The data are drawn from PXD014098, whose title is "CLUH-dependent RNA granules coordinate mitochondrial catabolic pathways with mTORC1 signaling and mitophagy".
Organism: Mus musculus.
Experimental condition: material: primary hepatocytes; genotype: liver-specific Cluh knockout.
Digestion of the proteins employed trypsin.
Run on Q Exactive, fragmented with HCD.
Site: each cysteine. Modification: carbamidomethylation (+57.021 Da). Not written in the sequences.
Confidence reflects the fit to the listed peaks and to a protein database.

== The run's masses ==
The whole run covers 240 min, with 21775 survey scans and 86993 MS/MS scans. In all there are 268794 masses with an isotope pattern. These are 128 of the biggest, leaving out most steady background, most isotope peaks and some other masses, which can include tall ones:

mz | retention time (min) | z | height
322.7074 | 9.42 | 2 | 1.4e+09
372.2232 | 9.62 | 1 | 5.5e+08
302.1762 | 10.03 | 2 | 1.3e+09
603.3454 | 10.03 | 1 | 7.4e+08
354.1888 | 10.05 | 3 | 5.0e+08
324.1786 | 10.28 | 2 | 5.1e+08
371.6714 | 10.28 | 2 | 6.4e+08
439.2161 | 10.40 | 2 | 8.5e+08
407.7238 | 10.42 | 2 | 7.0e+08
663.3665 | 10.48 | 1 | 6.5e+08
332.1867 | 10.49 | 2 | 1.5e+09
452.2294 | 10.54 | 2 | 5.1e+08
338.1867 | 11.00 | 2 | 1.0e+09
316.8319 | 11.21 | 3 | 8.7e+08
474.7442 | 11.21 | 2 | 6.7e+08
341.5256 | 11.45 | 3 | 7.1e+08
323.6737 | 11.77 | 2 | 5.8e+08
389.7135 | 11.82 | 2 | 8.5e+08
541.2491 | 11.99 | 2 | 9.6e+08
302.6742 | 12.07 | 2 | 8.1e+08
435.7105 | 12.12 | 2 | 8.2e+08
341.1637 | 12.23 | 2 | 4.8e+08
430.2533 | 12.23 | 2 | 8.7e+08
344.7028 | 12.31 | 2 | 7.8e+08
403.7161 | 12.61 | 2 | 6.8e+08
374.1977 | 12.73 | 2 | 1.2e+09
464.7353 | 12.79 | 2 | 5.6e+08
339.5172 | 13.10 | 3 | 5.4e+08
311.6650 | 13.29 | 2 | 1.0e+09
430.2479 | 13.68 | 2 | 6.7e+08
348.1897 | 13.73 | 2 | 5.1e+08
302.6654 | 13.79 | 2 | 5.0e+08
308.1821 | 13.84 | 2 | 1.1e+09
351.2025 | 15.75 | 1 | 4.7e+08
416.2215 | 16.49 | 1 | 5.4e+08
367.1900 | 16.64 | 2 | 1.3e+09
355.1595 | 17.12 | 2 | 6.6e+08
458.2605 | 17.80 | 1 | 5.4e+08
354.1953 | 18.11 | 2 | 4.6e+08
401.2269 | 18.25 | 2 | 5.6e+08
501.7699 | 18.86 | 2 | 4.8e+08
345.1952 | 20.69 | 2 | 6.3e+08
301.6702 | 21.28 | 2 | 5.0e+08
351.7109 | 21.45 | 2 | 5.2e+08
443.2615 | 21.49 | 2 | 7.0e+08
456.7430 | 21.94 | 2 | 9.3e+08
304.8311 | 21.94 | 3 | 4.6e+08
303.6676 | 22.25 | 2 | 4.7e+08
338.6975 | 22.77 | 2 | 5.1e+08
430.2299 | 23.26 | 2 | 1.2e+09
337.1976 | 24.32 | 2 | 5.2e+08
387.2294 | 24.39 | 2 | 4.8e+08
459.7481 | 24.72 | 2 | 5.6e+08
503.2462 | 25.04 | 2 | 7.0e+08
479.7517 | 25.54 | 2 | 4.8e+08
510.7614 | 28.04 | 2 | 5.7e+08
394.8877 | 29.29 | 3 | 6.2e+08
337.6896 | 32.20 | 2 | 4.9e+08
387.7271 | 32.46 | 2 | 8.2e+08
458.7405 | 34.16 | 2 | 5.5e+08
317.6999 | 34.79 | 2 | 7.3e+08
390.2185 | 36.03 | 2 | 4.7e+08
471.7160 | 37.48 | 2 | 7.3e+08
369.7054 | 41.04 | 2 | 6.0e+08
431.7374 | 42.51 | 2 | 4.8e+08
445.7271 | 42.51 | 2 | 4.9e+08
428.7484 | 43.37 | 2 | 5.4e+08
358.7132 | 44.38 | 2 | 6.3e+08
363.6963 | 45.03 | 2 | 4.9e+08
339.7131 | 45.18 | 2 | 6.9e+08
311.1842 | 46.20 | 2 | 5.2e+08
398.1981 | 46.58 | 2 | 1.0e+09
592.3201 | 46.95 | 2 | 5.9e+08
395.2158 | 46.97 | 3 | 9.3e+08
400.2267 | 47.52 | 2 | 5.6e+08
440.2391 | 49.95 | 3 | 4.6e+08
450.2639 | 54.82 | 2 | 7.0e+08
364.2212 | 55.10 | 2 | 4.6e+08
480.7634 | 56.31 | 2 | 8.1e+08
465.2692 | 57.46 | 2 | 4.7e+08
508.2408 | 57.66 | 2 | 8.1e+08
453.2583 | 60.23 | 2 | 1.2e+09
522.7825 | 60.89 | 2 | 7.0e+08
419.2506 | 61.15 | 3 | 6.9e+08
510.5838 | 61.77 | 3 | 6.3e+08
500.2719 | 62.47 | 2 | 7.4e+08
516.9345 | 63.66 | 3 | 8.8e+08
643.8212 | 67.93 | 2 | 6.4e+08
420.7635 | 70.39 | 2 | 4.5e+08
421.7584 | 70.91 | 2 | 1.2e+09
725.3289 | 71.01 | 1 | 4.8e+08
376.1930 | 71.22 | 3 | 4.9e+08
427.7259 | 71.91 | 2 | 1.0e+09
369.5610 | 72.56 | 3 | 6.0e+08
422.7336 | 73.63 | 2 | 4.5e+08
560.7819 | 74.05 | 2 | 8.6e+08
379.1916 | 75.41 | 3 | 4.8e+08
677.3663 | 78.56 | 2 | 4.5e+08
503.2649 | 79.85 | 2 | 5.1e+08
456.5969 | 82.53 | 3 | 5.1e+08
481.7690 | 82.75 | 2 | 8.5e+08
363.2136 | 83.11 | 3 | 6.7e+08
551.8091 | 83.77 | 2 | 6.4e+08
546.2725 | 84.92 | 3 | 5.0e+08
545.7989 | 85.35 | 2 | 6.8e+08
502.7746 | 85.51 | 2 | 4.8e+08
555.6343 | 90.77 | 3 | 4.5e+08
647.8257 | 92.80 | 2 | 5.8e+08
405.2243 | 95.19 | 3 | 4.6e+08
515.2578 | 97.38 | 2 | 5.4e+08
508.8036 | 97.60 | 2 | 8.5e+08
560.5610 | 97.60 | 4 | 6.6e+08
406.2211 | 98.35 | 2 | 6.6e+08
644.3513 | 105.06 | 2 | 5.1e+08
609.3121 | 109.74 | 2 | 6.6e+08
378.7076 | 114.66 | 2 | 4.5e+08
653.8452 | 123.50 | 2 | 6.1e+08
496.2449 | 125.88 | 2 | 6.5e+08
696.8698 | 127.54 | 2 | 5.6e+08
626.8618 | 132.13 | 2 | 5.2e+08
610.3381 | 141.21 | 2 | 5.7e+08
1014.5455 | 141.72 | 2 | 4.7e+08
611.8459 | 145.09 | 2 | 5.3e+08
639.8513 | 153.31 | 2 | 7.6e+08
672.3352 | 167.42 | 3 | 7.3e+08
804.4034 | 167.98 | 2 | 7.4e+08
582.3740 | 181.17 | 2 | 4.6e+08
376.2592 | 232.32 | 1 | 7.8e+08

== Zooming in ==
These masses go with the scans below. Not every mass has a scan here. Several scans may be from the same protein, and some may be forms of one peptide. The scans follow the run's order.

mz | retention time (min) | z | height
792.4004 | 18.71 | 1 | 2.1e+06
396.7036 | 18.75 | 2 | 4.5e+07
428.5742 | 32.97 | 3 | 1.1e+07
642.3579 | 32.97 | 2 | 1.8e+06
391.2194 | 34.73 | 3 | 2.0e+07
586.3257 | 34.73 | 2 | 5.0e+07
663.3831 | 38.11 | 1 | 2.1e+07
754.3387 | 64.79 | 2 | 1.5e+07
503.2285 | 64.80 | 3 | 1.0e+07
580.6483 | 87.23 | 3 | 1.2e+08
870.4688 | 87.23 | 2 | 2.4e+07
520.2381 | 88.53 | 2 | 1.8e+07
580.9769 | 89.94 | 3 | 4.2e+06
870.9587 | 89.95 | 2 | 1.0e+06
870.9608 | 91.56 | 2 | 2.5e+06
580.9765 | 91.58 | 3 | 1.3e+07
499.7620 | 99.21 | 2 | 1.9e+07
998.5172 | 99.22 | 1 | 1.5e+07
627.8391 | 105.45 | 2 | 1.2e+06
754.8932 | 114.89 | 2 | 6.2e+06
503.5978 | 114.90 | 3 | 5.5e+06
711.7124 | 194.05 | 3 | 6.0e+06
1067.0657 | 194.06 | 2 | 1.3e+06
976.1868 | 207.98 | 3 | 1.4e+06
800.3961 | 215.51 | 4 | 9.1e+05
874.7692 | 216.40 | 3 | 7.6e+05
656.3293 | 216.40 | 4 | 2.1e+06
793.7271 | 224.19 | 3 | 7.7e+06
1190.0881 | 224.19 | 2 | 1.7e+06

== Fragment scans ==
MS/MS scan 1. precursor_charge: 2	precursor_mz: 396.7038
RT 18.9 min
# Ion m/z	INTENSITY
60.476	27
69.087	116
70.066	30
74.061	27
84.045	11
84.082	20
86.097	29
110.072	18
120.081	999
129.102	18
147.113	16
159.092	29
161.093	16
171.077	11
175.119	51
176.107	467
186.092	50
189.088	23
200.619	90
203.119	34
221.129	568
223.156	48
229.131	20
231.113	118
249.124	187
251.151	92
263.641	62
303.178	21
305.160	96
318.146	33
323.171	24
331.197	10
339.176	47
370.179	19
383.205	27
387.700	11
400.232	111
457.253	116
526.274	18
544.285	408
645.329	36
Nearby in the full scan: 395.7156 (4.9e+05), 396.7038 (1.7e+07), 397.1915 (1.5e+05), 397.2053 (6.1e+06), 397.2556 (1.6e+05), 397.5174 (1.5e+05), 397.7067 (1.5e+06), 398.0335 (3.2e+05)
Ranking:
1. FTSGPGAR (0.99)
Ion assignments:
70.066  Imm-P
74.061  Imm-T
120.081  Imm-F
161.093  internal TS-CO
171.077  internal TS-H2O
175.119  y1
189.088  internal TS
200.619  y4^2
221.129  a2
229.131  y5^2
231.113  b2-H2O
249.124  b2
263.641  y6-H2O^2
303.178  y3
318.146  b3-H2O
323.171  y7^2
383.205  y4-NH3
387.700  precursor-H2O^2
400.232  y4
457.253  y5
526.274  y6-H2O
544.285  y6
645.329  y7

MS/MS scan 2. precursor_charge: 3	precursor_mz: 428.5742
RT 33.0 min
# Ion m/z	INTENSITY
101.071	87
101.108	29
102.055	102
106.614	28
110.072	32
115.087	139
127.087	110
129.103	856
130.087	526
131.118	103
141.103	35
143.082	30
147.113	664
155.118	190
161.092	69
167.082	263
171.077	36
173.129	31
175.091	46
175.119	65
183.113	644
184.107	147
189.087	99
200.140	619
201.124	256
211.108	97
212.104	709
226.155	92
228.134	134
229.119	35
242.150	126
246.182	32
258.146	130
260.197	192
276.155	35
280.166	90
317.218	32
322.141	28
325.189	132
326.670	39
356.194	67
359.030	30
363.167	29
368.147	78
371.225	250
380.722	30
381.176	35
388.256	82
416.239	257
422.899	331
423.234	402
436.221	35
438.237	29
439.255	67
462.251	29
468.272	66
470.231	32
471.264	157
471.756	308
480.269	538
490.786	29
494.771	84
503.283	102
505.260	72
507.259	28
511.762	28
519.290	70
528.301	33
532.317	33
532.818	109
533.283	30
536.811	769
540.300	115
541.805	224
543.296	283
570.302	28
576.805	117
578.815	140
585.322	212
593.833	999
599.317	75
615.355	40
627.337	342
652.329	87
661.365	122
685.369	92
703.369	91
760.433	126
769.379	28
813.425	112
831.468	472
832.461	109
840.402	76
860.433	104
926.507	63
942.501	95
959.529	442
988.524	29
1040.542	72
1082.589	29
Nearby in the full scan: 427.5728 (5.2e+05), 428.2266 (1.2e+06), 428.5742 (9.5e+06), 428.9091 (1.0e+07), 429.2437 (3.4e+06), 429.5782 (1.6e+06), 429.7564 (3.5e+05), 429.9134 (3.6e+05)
Ranking:
1. PNIQAVRTQEK (0.99)
Ion assignments:
101.071  Imm-Q
101.108  Imm-K
102.055  Imm-E
129.103  y1-H2O
130.087  y1-NH3
147.113  y1
184.107  a2
200.140  internal NI-CO
212.104  b2
228.134  internal NI
242.150  internal IQ
258.146  y2-H2O
276.155  y2
325.189  b3
356.194  internal NIQ
380.722  y6^2
416.239  y7^2
422.899  precursor-NH3^3
423.234  precursor-NH3^3 iso1
436.221  b4-NH3
471.264  y8-H2O^2
471.756  y8-NH3^2
480.269  y8^2
505.260  y4
507.259  b5-NH3
528.301  y9-NH3^2
536.811  y9^2
585.322  y10-NH3^2
593.833  y10^2
661.365  y5
760.433  y6
831.468  y7
942.501  y8-NH3
959.529  y8

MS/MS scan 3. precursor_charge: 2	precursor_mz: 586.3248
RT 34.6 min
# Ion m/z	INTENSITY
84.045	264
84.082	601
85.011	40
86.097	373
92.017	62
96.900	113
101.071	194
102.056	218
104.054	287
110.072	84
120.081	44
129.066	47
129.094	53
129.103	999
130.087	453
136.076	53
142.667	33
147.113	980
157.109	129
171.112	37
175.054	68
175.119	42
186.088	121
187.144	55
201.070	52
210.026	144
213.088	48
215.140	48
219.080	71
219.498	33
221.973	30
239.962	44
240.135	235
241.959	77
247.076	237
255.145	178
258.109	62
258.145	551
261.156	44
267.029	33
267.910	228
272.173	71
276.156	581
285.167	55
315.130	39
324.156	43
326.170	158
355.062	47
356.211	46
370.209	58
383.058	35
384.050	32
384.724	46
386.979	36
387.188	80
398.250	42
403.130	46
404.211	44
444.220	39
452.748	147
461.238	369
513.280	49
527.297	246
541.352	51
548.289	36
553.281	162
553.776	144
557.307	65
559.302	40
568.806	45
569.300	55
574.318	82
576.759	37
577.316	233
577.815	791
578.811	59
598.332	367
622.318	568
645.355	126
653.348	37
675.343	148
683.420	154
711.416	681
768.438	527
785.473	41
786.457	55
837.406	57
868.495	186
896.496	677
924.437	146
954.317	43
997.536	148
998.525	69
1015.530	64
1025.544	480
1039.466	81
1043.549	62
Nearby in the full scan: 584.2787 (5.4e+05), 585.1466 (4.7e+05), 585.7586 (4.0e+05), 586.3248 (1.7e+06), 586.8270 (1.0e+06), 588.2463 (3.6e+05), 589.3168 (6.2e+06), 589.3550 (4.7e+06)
Ranking:
1. RQLEALGQEK (0.99)
Ion assignments:
84.045  Imm-E-H2O
84.082  Imm-K-NH3
86.097  Imm-L/I
101.071  Imm-Q
102.056  Imm-E
129.103  y1-H2O
130.087  y1-NH3
147.113  y1
171.112  internal LG
186.088  internal GQ
258.109  internal QE
258.145  y2-H2O
276.156  y2
285.167  b2
315.130  internal GQE
356.211  b6^2
370.209  internal ALGQ
384.724  b7^2
387.188  y3-NH3
398.250  b3
404.211  y3
461.238  y4
513.280  b9^2
527.297  b4
574.318  y5
577.316  precursor-H2O^2
577.815  precursor-NH3^2
598.332  b5
645.355  y6
683.420  a6
711.416  b6
768.438  b7
868.495  a8
896.496  b8
997.536  y9-H2O
998.525  y9-NH3
1015.530  y9
1025.544  b9
Likely interfering peptide: MDSSQPSGSFK, charge 2, m/z 585.76; its peaks: b2 247.076, y6 622.318, y8 837.406, y9 924.437, y10 1039.466

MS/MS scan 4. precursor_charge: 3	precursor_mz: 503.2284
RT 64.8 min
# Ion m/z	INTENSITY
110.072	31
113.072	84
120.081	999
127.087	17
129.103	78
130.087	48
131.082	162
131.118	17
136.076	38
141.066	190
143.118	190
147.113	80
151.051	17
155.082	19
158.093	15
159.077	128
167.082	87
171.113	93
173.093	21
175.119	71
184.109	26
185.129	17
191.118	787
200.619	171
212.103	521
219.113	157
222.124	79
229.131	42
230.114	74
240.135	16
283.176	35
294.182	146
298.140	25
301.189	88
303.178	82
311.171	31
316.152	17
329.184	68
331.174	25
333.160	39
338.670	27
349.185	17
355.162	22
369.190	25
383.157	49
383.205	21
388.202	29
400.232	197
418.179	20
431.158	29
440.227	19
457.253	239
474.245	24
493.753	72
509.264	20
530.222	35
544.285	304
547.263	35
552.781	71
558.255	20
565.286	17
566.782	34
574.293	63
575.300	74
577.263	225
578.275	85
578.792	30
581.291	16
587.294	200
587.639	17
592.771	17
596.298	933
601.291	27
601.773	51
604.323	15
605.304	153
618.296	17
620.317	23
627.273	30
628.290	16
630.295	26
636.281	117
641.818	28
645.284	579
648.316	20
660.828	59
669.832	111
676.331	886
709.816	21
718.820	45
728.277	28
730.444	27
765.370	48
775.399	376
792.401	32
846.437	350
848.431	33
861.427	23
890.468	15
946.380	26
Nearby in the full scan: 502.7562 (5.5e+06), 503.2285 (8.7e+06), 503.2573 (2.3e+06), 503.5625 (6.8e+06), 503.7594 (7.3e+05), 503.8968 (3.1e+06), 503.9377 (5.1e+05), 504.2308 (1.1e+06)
Relative to scan 1, this peptide measures about 715.27 Da heavier. Recurring here: that scan's y1, y3, y4, y4^2, y5, y5^2 and y6.
Ranking:
1. AFSSRS[+79.9663]FTSGPGAR (0.95)
Ion assignments:
120.081  Imm-F
127.087  internal GP-CO
155.082  internal GP
158.093  y1-NH3
175.119  y1
191.118  a2
200.619  y4^2
212.103  internal GPG
219.113  b2
229.131  y5^2
303.178  y3
331.174  internal SSR
383.205  y4-NH3
400.232  y4
440.227  y5-NH3
457.253  y5
509.264  y10-H3PO4^2
544.285  y6
552.781  y11-H3PO4^2
558.255  y10^2
592.771  y11-H2O^2
596.298  y12-H3PO4^2
601.773  y11^2
618.296  b6-H3PO4
636.281  y12-H2O^2
645.284  y12^2
669.832  y13-H3PO4^2
709.816  y13-H2O^2
718.820  y13^2
765.370  b7-H3PO4
792.401  y8
861.427  y9-H3PO4
946.380  b8-H2O

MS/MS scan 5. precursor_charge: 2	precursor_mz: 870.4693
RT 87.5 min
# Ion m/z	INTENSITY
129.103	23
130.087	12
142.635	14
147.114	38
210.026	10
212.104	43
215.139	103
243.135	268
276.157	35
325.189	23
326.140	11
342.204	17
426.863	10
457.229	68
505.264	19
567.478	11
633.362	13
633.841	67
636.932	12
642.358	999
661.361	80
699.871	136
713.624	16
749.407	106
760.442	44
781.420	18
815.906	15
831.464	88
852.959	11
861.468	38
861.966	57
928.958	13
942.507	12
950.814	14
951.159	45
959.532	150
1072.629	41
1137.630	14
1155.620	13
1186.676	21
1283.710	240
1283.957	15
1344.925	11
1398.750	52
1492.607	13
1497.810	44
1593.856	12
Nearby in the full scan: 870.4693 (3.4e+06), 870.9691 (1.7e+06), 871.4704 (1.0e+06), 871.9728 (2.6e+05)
Against scan 2, this peptide measures about 456.22 Da heavier. The peaks in common include scan 2's y1, y2, y4, y5, y6, y7 and y8. Shifted by that mass: scan 2's b3 to 781.420 (b7 here).
Ranking:
1. LEVDPNIQAVRTQEK (0.99)
Ion assignments:
129.103  y1-H2O
130.087  y1-NH3
147.114  y1
212.104  internal PN
215.139  a2
243.135  b2
276.157  y2
325.189  internal PNI
342.204  b3
457.229  b4
505.264  y4
633.362  y11-H2O^2
633.841  y11-NH3^2
642.358  y11^2
661.361  y5
699.871  y12^2
749.407  y13^2
760.442  y6
781.420  b7
831.464  y7
861.468  precursor-H2O^2
861.966  precursor-NH3^2
942.507  y8-NH3
959.532  y8
1072.629  y9
1186.676  y10
1283.710  y11
1398.750  y12
1497.810  y13

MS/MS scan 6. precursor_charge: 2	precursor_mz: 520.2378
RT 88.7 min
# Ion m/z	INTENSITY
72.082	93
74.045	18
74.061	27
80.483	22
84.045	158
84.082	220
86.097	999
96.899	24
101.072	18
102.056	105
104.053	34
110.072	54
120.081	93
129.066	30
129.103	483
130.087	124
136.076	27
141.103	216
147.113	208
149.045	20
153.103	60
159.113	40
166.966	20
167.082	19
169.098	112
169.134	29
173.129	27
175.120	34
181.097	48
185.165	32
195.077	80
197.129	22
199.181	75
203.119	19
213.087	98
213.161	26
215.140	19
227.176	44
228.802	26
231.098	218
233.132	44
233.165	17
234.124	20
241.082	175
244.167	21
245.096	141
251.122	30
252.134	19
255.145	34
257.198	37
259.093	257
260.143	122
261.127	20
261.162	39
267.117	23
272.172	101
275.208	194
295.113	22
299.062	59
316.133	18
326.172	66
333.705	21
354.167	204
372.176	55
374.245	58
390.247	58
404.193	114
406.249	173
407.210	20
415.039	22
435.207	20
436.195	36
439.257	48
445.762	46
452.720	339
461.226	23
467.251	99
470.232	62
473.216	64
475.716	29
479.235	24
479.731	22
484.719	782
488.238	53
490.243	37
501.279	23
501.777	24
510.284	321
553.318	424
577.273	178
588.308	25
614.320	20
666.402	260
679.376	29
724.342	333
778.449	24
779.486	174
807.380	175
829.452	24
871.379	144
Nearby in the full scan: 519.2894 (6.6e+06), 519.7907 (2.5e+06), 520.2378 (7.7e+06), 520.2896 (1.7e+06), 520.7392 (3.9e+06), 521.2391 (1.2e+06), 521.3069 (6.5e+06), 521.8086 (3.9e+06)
Ranking: unassigned

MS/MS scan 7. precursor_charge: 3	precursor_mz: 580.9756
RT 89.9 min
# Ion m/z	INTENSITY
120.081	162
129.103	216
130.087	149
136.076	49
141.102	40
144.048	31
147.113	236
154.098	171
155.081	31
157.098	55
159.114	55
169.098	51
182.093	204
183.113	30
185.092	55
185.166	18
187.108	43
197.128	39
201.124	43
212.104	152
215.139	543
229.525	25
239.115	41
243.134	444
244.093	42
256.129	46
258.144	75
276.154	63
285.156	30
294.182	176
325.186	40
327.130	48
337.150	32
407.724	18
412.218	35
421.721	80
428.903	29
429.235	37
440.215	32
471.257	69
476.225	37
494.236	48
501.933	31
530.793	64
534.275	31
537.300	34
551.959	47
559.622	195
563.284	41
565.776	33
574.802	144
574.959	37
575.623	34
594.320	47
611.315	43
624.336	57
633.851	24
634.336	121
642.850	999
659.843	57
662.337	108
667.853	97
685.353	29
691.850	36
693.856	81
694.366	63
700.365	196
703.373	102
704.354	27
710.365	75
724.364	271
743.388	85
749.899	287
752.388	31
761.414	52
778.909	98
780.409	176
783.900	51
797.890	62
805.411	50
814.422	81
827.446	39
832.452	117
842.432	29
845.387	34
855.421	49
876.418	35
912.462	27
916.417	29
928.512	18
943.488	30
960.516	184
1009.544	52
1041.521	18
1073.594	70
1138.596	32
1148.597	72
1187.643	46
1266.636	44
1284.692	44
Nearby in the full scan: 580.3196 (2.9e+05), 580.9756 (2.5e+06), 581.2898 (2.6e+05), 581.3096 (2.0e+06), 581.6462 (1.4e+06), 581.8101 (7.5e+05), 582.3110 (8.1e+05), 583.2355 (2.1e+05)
Relative to scan 5, this peptide measures about 0.98 Da heavier. Shared peaks include that scan's b2, y1 and y2. Shifted by that mass: scan 5's y5 to 662.337, y6 to 761.414, y7 to 832.452, y8 to 960.516, y9 to 1073.594.
Ranking:
1. LEVDPNIQAVRTQ[+0.9840]EK (0.98)
Ion assignments:
129.103  y1-H2O
130.087  y1-NH3
147.113  y1
212.104  internal PN
215.139  a2
243.134  b2
258.144  y2-H2O
276.154  y2
325.186  internal PNI
327.130  internal DPN
407.724  y7-H2O^2
440.215  internal DPNI
537.300  y9^2
594.320  y10^2
633.851  y11-H2O^2
634.336  y11-NH3^2
642.850  y11^2
662.337  y5
691.850  y12-NH3^2
700.365  y12^2
749.899  y13^2
761.414  y6
805.411  y14-H2O^2
814.422  y14^2
832.452  y7
943.488  y8-NH3
960.516  y8
1073.594  y9
1187.643  y10
1284.692  y11

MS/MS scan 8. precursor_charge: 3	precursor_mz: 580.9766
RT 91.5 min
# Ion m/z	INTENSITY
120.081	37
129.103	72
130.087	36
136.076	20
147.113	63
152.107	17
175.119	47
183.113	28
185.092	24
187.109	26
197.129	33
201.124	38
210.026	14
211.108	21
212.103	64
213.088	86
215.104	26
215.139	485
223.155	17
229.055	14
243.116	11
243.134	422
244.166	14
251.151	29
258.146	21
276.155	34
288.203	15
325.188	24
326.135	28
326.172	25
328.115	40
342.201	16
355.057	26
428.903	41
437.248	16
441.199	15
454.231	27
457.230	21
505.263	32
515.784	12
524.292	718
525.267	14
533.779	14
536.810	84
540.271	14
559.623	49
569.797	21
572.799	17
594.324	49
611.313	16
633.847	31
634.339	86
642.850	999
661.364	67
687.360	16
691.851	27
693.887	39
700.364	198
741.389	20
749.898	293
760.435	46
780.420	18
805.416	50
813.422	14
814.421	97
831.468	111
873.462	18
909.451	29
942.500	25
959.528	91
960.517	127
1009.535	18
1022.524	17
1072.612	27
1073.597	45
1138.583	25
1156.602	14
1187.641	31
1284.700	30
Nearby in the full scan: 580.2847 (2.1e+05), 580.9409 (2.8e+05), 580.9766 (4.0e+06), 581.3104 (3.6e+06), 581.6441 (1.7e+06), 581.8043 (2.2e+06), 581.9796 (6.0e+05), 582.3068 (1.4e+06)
The same precursor as scan 7, but 2 min later. A modification may sit on another residue here, which would move the fragments between the two sites. Recurring here: scan 7's y2, y10, y10^2, y11, y11^2, y12^2, y13^2 and y14^2.
Ranking:
1. LEVDPN[+0.9840]IQAVRTQEK (0.85)
2. LEVDPNIQ[+0.9840]AVRTQEK (0.10)
These differ only in where the modification sits.
Ion assignments, taking the likeliest candidate:
129.103  y1-H2O
130.087  y1-NH3
147.113  y1
185.092  internal DP-CO
187.109  internal VD-CO
213.088  internal DP
215.104  internal VD
215.139  a2
243.134  b2
258.146  y2-H2O
276.155  y2
326.172  internal PN[+0.9840]I
328.115  internal DPN[+0.9840]
342.201  b3
441.199  internal EVDP
454.231  internal PN[+0.9840]IQ
457.230  b4
505.263  y4
525.267  internal PN[+0.9840]IQA
536.810  y9^2
594.324  y10^2
633.847  y11-H2O^2
634.339  y11-NH3^2
642.850  y11^2
661.364  y5
691.851  y12-NH3^2
700.364  y12^2
741.389  y13-NH3^2
749.898  y13^2
760.435  y6
805.416  y14-H2O^2
814.421  y14^2
831.468  y7
942.500  y8-NH3
959.528  y8
1072.612  y9
1187.641  y10
1284.700  y11

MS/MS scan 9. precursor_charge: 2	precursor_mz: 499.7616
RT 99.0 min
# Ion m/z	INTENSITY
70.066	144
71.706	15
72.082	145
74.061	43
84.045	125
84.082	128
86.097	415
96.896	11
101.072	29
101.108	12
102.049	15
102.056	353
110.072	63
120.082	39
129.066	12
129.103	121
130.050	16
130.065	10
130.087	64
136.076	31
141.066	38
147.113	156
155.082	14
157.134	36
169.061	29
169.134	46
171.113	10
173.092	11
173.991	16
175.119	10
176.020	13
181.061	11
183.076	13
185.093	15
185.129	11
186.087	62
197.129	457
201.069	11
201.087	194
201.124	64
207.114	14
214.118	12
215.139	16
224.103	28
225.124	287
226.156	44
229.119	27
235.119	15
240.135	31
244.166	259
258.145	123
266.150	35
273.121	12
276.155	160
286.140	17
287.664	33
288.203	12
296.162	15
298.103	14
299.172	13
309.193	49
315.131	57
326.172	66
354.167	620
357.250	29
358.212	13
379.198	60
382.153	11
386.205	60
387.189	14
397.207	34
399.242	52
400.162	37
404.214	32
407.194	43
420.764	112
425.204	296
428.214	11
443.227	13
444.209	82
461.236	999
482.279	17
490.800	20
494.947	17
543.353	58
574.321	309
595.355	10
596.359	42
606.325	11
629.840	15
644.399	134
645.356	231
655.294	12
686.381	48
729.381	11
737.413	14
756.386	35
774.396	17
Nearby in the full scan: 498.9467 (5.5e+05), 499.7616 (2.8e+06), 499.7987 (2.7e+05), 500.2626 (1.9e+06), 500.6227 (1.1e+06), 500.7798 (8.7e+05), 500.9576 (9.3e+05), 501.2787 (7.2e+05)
Compared with scan 3, this peptide measures about 173.13 Da lighter. Recurring here: scan 3's y1, y2, y3, y4, y5 and y6. Moved by the same mass: scan 3's b3 to 225.124 (b2 here), b4 to 354.167 (b3 here), b5 to 425.204 (b4 here).
Ranking:
1. [-17.0265]-QLEALGQEK (0.99)
Ion assignments:
84.045  a1
84.082  Imm-K-NH3
86.097  Imm-L/I
101.072  Imm-Q
101.108  Imm-K
102.056  Imm-E
129.103  y1-H2O
130.087  y1-NH3
147.113  y1
157.134  internal AL-CO
171.113  internal LG
173.092  internal EA-CO
183.076  internal EA-H2O
185.129  internal AL
186.087  internal GQ
197.129  a2
201.087  internal EA
207.114  b2-H2O
225.124  b2
258.145  y2-H2O
276.155  y2
287.664  y5^2
299.172  internal LGQ
315.131  internal GQE
326.172  a3
354.167  b3
386.205  y3-H2O
387.189  y3-NH3
397.207  a4
404.214  y3
407.194  b4-H2O
425.204  b4
428.214  internal LGQE
443.227  y4-H2O
444.209  y4-NH3
461.236  y4
574.321  y5
645.356  y6
756.386  y7-H2O
774.396  y7

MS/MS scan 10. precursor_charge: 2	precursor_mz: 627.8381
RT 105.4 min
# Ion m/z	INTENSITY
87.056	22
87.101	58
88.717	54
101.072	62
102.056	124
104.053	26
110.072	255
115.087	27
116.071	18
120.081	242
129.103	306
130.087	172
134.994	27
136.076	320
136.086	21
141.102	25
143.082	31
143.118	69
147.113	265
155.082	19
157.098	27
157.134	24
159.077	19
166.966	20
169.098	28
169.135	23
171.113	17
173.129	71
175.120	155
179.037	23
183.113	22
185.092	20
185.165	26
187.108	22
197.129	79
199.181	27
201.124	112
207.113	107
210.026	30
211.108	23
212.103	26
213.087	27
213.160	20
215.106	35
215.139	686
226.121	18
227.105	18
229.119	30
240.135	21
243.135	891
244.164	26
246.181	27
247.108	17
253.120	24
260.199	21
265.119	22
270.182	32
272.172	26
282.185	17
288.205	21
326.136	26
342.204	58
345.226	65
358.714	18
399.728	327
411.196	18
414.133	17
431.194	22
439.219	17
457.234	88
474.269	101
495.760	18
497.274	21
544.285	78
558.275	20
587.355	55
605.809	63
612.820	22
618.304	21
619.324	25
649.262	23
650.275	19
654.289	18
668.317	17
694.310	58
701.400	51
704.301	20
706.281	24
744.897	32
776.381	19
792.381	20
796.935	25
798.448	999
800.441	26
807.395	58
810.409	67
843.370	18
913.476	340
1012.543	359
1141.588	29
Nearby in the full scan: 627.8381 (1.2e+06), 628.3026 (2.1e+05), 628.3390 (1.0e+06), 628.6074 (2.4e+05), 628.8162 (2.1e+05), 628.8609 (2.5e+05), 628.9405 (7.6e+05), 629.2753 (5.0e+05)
Compared with scan 7, this peptide measures about 486.24 Da lighter. Recurring here: that scan's b2. Moved by the same mass, divided by the ion's charge: scan 7's y8 to 474.269 (y4 here), y9 to 587.355 (y5 here), y10 to 701.400 (y6 here), y11 to 798.448 (y7 here), y11^2 to 399.728 (y7^2 here).
Ranking:
1. LEVDPNIQ[+0.9840]AVR (0.99)
Ion assignments:
87.056  Imm-N
102.056  Imm-E
143.118  internal AV-CO
171.113  internal AV
175.120  y1
185.092  internal DP-CO
201.124  internal EV-CO
211.108  internal EV-H2O
212.103  internal PN
213.087  internal DP
215.139  a2
229.119  internal EV
243.135  b2
342.204  b3
345.226  y3
399.728  y7^2
439.219  b4-H2O
457.234  b4
474.269  y4
587.355  y5
619.324  precursor-NH3^2
701.400  y6
798.448  y7
913.476  y8
1012.543  y9
1141.588  y10

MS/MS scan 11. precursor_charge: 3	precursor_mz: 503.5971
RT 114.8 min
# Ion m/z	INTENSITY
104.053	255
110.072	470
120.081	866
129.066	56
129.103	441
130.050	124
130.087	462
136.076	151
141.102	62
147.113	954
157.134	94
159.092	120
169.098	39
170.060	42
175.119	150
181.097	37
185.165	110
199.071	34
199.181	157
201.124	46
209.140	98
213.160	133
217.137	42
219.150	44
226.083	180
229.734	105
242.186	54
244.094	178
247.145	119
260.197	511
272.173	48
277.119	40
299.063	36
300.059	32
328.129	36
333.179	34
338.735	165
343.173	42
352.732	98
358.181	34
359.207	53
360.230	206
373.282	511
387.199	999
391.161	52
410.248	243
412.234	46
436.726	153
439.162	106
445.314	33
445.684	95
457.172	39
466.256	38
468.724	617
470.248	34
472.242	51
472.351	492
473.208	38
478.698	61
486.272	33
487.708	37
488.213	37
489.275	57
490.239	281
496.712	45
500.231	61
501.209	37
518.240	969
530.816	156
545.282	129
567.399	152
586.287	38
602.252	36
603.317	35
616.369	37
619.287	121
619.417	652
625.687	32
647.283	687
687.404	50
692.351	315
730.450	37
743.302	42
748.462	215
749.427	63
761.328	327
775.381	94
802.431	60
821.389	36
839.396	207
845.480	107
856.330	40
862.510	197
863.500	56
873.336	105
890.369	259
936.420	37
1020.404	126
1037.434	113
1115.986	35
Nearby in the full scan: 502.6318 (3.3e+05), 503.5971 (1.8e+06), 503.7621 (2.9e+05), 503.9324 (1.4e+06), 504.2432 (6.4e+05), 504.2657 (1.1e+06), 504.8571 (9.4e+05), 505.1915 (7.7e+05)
Ranking:
1. RTEMENEFVLIK (0.99)
Ion assignments:
104.053  Imm-M
120.081  Imm-F
129.103  y1-H2O
130.087  y1-NH3
147.113  y1
185.165  internal VL-CO
213.160  internal VL
219.150  internal FV-CO
226.083  internal EN-H2O
242.186  y2-H2O
244.094  internal EN
247.145  internal FV
260.197  y2
277.119  internal EF
359.207  a3
360.230  internal FVL
373.282  y3
387.199  b3
391.161  internal NEF
445.684  b7^2
472.351  y4
489.275  internal EFVL
500.231  b4-H2O
501.209  b4-NH3
518.240  b4
619.287  a5
619.417  y5
647.283  b5
730.450  y6-H2O
748.462  y6
761.328  b6
845.480  y7-NH3
862.510  y7
873.336  b7-NH3
890.369  b7
1020.404  b8-NH3
1037.434  b8

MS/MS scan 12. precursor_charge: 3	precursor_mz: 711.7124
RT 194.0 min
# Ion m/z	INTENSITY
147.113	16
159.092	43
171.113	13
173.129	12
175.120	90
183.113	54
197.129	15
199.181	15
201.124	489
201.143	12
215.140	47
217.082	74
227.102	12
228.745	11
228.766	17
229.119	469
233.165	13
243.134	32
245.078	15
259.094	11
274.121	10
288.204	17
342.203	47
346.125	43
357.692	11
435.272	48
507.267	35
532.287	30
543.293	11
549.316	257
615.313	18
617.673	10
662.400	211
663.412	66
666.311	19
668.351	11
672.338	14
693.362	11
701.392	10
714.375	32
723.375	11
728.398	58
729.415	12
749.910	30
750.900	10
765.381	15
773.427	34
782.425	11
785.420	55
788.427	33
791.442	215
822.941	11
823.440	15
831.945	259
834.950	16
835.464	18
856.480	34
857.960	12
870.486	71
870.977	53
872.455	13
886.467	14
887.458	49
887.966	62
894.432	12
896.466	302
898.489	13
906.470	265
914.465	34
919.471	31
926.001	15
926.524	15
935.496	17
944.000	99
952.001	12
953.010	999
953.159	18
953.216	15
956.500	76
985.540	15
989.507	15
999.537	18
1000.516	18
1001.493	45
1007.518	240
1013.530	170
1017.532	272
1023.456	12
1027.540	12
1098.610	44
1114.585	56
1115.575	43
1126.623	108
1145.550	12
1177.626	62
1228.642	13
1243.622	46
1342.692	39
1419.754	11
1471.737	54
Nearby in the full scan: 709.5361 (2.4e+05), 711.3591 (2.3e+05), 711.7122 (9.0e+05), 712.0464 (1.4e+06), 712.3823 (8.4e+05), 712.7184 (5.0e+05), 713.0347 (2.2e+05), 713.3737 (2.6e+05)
Ranking:
1. VELESRLEGLTDEINFLR (0.99)
Ion assignments:
171.113  internal GL
175.120  y1
197.129  internal LT-H2O
201.124  a2
215.140  internal LT
217.082  internal ES
229.119  b2
243.134  internal EL
245.078  internal DE
288.204  y2
342.203  b3
346.125  internal TDE
357.692  b6^2
435.272  y3
507.267  b9^2
532.287  y4-NH3
549.316  y4
662.400  y5
714.375  b6
773.427  y6-H2O
788.427  y13^2
791.442  y6
822.941  y14-H2O^2
823.440  y14-NH3^2
831.945  y14^2
887.458  y15-H2O^2
887.966  y15-H2O^2 iso1
896.466  y15^2
906.470  y7
914.465  b16-H2O^2
944.000  y16-H2O^2
953.010  y16^2
956.500  b8
985.540  a9
989.507  y8-H2O
1007.518  y8
1013.530  b9
1017.532  y17^2
1098.610  a10
1126.623  b10
1177.626  y10
1342.692  b12
1419.754  y12
1471.737  b13

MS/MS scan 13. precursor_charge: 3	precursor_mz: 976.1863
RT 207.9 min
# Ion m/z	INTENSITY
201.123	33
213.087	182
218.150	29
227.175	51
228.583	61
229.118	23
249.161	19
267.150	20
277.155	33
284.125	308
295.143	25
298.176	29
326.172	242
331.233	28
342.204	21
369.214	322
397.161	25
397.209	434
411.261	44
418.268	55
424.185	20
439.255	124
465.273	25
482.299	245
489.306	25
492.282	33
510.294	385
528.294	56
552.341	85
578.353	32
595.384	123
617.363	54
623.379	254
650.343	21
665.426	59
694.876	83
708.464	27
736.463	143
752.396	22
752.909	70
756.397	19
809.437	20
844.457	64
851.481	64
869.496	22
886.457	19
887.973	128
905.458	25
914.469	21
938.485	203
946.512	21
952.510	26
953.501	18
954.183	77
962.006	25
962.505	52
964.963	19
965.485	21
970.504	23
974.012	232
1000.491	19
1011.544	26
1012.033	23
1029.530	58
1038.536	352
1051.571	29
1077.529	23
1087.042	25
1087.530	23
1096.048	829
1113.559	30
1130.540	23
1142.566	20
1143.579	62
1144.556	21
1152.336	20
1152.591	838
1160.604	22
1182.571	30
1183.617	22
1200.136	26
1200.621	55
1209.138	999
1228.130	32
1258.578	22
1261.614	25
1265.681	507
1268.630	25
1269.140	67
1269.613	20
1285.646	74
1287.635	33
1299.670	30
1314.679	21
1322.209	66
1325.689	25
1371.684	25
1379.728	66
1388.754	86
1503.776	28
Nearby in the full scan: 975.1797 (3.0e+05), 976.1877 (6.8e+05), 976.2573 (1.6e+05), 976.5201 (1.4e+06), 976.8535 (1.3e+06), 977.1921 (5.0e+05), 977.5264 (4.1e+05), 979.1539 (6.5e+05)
Ranking:
1. APDIILLDEATSALDTSNERAIQASLAK (0.99)
Ion assignments:
201.123  y2-NH3
213.087  internal PD
218.150  y2
227.175  internal II
229.118  internal DI
284.125  b3
326.172  internal PDI
331.233  y3
342.204  internal DII
369.214  a4
397.209  b4
418.268  y4
439.255  internal PDII
482.299  a5
489.306  y5
492.282  b5-H2O
510.294  b5
552.341  internal PDIIL
595.384  a6
617.363  y6
623.379  b6
665.426  internal PDIILL
694.876  y13^2
708.464  a7
736.463  b7
752.396  y14^2
844.457  y16^2
851.481  b8
887.973  y17^2
938.485  y18^2
952.510  y27^3
970.504  precursor-NH3^3
974.012  y19^2
1029.530  y20-H2O^2
1038.536  y20^2
1051.571  b10
1087.042  y21-H2O^2
1087.530  y21-NH3^2
1096.048  y21^2
1143.579  y22-H2O^2
1152.591  y22^2
1200.136  y23-H2O^2
1200.621  y23-NH3^2
1209.138  y23^2
1265.681  y24^2
1322.209  y25^2
1379.728  y26^2
1388.754  y13
1503.776  y14

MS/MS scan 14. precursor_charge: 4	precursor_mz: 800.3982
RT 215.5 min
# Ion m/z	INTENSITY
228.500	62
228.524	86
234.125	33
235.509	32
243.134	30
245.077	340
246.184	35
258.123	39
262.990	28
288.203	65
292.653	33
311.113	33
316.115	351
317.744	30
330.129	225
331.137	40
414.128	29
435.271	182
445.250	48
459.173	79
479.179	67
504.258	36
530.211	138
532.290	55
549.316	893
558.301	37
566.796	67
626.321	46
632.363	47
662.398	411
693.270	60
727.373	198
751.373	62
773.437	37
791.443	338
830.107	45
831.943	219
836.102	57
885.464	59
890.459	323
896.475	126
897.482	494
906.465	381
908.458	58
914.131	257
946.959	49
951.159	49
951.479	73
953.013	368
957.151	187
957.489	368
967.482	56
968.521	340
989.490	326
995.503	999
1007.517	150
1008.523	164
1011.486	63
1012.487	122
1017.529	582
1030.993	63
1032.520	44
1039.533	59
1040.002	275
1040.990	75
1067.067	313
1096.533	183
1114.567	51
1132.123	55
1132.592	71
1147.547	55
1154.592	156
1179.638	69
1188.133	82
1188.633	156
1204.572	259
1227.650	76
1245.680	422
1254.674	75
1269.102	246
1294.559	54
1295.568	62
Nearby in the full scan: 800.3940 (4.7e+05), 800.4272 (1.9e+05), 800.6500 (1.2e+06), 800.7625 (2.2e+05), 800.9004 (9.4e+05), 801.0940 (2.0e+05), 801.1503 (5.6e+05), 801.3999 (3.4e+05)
Compared with scan 12, the neutral mass is about 1065.45 Da heavier. The peaks in common include scan 12's y5, y6, y7, y8, y14^2, y15^2, y16^2 and y17^2. Shifted by that mass, divided by the ion's charge: scan 12's b2 to 1294.559 (b11 here), b9^2 to 1040.002 (b18^2 here).
Ranking:
1. DVDEAYMNKVELESRLEGLTDEINFLR (0.99)
Ion assignments:
243.134  internal EL
245.077  internal DE
288.203  y2
316.115  internal DEA
330.129  b3
435.271  y3
459.173  b4
479.179  internal DEAY
504.258  y8^2
530.211  b5
532.290  y4-NH3
549.316  y4
662.398  y5
693.270  b6
773.437  y6-H2O
791.443  y6
831.943  y14^2
836.102  y21^3
890.459  y22^3
896.475  y15^2
906.465  y7
914.131  y23^3
946.959  b16^2
953.013  y16^2
957.151  y24^3
957.489  y24^3 iso1
995.503  y25^3
1007.517  y8
1008.523  y17-H2O^2
1011.486  b17^2
1017.529  y17^2
1030.993  b18-H2O^2
1040.002  b18^2
1067.067  y18^2
1096.533  b19^2
1179.638  y20-NH3^2
1188.133  y20^2
1188.633  y20^2 iso1
1204.572  b21^2
1269.102  b22^2
1294.559  b11
1295.568  b11 iso1

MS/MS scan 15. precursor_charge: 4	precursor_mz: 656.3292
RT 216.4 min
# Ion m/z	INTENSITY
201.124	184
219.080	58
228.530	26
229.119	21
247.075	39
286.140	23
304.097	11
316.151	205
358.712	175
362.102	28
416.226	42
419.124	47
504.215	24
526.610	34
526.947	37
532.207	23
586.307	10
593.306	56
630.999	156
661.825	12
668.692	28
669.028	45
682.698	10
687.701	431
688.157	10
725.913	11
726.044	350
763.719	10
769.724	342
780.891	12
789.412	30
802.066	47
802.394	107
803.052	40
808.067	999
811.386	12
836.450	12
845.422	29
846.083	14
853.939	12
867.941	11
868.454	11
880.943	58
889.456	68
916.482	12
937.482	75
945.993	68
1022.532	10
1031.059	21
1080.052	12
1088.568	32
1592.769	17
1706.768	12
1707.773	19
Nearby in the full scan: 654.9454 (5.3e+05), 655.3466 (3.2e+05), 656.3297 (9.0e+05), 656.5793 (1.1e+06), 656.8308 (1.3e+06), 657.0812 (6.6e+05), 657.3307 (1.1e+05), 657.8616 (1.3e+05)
Ranking:
1. SLDMDGIIAEVRAQYEDIANRSR (0.99)
Ion assignments:
201.124  b2
219.080  internal DM-CO
229.119  internal LD
247.075  internal DM
286.140  internal DGI
304.097  internal MDG
316.151  b3
358.712  y6^2
362.102  internal DMD
416.226  y7^2
419.124  internal DMDG
526.610  y13^3
526.947  y13^3 iso1
586.307  y5-NH3
593.306  y15^3
630.999  y16^3
661.825  y11^2
668.692  y17^3
669.028  y17^3 iso1
687.701  y18^3
726.044  y19^3
769.724  y20^3
780.891  y13-NH3^2
789.412  y13^2
808.067  y21^3
853.939  y14^2
880.943  y15-NH3^2
889.456  y15^2
937.482  y16-NH3^2
945.993  y16^2
1022.532  y18-NH3^2
1031.059  y18^2
1080.052  y19-NH3^2
1088.568  y19^2

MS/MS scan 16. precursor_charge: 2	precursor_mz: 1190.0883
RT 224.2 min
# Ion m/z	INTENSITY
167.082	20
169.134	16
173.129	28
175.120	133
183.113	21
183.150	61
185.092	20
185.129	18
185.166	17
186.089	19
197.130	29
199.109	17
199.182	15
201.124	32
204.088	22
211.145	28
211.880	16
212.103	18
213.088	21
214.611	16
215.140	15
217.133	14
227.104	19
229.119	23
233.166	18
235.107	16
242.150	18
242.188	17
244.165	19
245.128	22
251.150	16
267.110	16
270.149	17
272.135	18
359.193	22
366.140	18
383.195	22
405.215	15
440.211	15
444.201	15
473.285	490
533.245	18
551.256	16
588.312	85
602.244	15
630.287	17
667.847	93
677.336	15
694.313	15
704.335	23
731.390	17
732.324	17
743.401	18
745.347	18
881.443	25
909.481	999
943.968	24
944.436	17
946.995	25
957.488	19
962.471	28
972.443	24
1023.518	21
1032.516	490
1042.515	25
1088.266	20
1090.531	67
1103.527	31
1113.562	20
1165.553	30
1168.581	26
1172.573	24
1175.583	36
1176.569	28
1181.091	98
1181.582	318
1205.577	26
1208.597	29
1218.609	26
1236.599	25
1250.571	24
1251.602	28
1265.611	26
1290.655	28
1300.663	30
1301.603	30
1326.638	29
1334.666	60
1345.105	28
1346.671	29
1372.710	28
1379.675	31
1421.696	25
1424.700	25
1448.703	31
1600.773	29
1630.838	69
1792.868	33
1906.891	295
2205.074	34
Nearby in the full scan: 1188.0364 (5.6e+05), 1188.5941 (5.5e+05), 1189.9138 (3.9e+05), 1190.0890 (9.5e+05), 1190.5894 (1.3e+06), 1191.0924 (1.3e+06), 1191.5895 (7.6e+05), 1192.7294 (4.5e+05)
Compared with scan 15, the neutral mass is about 243.13 Da lighter. The peaks in common include that scan's b2. Moved by the same mass, divided by the ion's charge: scan 15's y13^2 to 667.847 (y11^2 here), y18^2 to 909.481 (y16^2 here).
Ranking:
1. SLDMDGIIAEVRAQYEDIANR (0.90)
Ion assignments:
173.129  a2
175.120  y1
183.113  b2-H2O
185.129  internal IA
186.089  internal AN
201.124  b2
229.119  internal LD
272.135  y2-NH3
473.285  y4
588.312  y5
667.847  y11^2
704.335  a7
732.324  b7
909.481  y16^2
1023.518  y18-H2O^2
1032.516  y18^2
1181.091  precursor-H2O^2
1181.582  precursor-NH3^2
1300.663  b12
1630.838  y14-NH3
1906.891  b17
2205.074  b20

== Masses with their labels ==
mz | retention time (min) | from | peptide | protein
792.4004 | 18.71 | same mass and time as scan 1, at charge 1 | FTSGPGAR | Krt8 (or a close relative)
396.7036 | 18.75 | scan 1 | FTSGPGAR | Krt8 (or a close relative)
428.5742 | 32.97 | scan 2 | PNIQAVRTQEK | Krt8 (or a close relative)
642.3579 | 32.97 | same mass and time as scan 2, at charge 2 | PNIQAVRTQEK | Krt8 (or a close relative)
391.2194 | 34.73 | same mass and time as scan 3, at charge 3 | RQLEALGQEK | Krt8 (or a close relative)
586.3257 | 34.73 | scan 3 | RQLEALGQEK | Krt8 (or a close relative)
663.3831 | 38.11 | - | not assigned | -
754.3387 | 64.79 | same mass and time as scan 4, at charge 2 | AFSSRS[+79.9663]FTSGPGAR | Krt8 (or a close relative)
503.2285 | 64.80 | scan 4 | AFSSRS[+79.9663]FTSGPGAR | Krt8 (or a close relative)
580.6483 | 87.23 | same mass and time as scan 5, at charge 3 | LEVDPNIQAVRTQEK | Krt8 (or a close relative)
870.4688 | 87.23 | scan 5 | LEVDPNIQAVRTQEK | Krt8 (or a close relative)
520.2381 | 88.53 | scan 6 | not assigned | -
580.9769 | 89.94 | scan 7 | LEVDPNIQAVRTQ[+0.9840]EK | Krt8 (or a close relative)
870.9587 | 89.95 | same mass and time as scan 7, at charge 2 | LEVDPNIQAVRTQ[+0.9840]EK | Krt8 (or a close relative)
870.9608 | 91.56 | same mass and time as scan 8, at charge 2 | LEVDPN[+0.9840]IQAVRTQEK (site uncertain) | Krt8 (or a close relative)
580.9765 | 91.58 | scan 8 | LEVDPN[+0.9840]IQAVRTQEK (site uncertain) | Krt8 (or a close relative)
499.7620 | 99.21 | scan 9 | [-17.0265]-QLEALGQEK | Krt8 (or a close relative)
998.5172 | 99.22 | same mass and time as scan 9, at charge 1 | [-17.0265]-QLEALGQEK | Krt8 (or a close relative)
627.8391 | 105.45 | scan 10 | LEVDPNIQ[+0.9840]AVR | Krt8 (or a close relative)
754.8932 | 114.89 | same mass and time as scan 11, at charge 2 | RTEMENEFVLIK | Krt8 (or a close relative)
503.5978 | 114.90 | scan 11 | RTEMENEFVLIK | Krt8 (or a close relative)
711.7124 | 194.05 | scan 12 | VELESRLEGLTDEINFLR | Krt8 (or a close relative)
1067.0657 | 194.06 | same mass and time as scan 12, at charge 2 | VELESRLEGLTDEINFLR | Krt8 (or a close relative)
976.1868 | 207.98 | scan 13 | APDIILLDEATSALDTSNERAIQASLAK | Abcb6
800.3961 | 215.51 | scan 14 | DVDEAYMNKVELESRLEGLTDEINFLR | Krt8 (or a close relative)
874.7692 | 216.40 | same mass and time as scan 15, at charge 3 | SLDMDGIIAEVRAQYEDIANRSR | Krt8 (or a close relative)
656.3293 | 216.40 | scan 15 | SLDMDGIIAEVRAQYEDIANRSR | Krt8 (or a close relative)
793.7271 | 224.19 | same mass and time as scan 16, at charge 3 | SLDMDGIIAEVRAQYEDIANR | Krt8 (or a close relative)
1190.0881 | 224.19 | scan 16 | SLDMDGIIAEVRAQYEDIANR | Krt8 (or a close relative)

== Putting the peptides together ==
- Scans 1, 2, 3, 4, 5, 7, 8, 9, 10, 11, 12, 14, 15 and 16: 12 peptides of Keratin, type II cytoskeletal 8 (Krt8, P11679). These scans cover residues 19-32, 84-98, 155-164, 192-203, 205-231 and 259-281 of its 490 residues.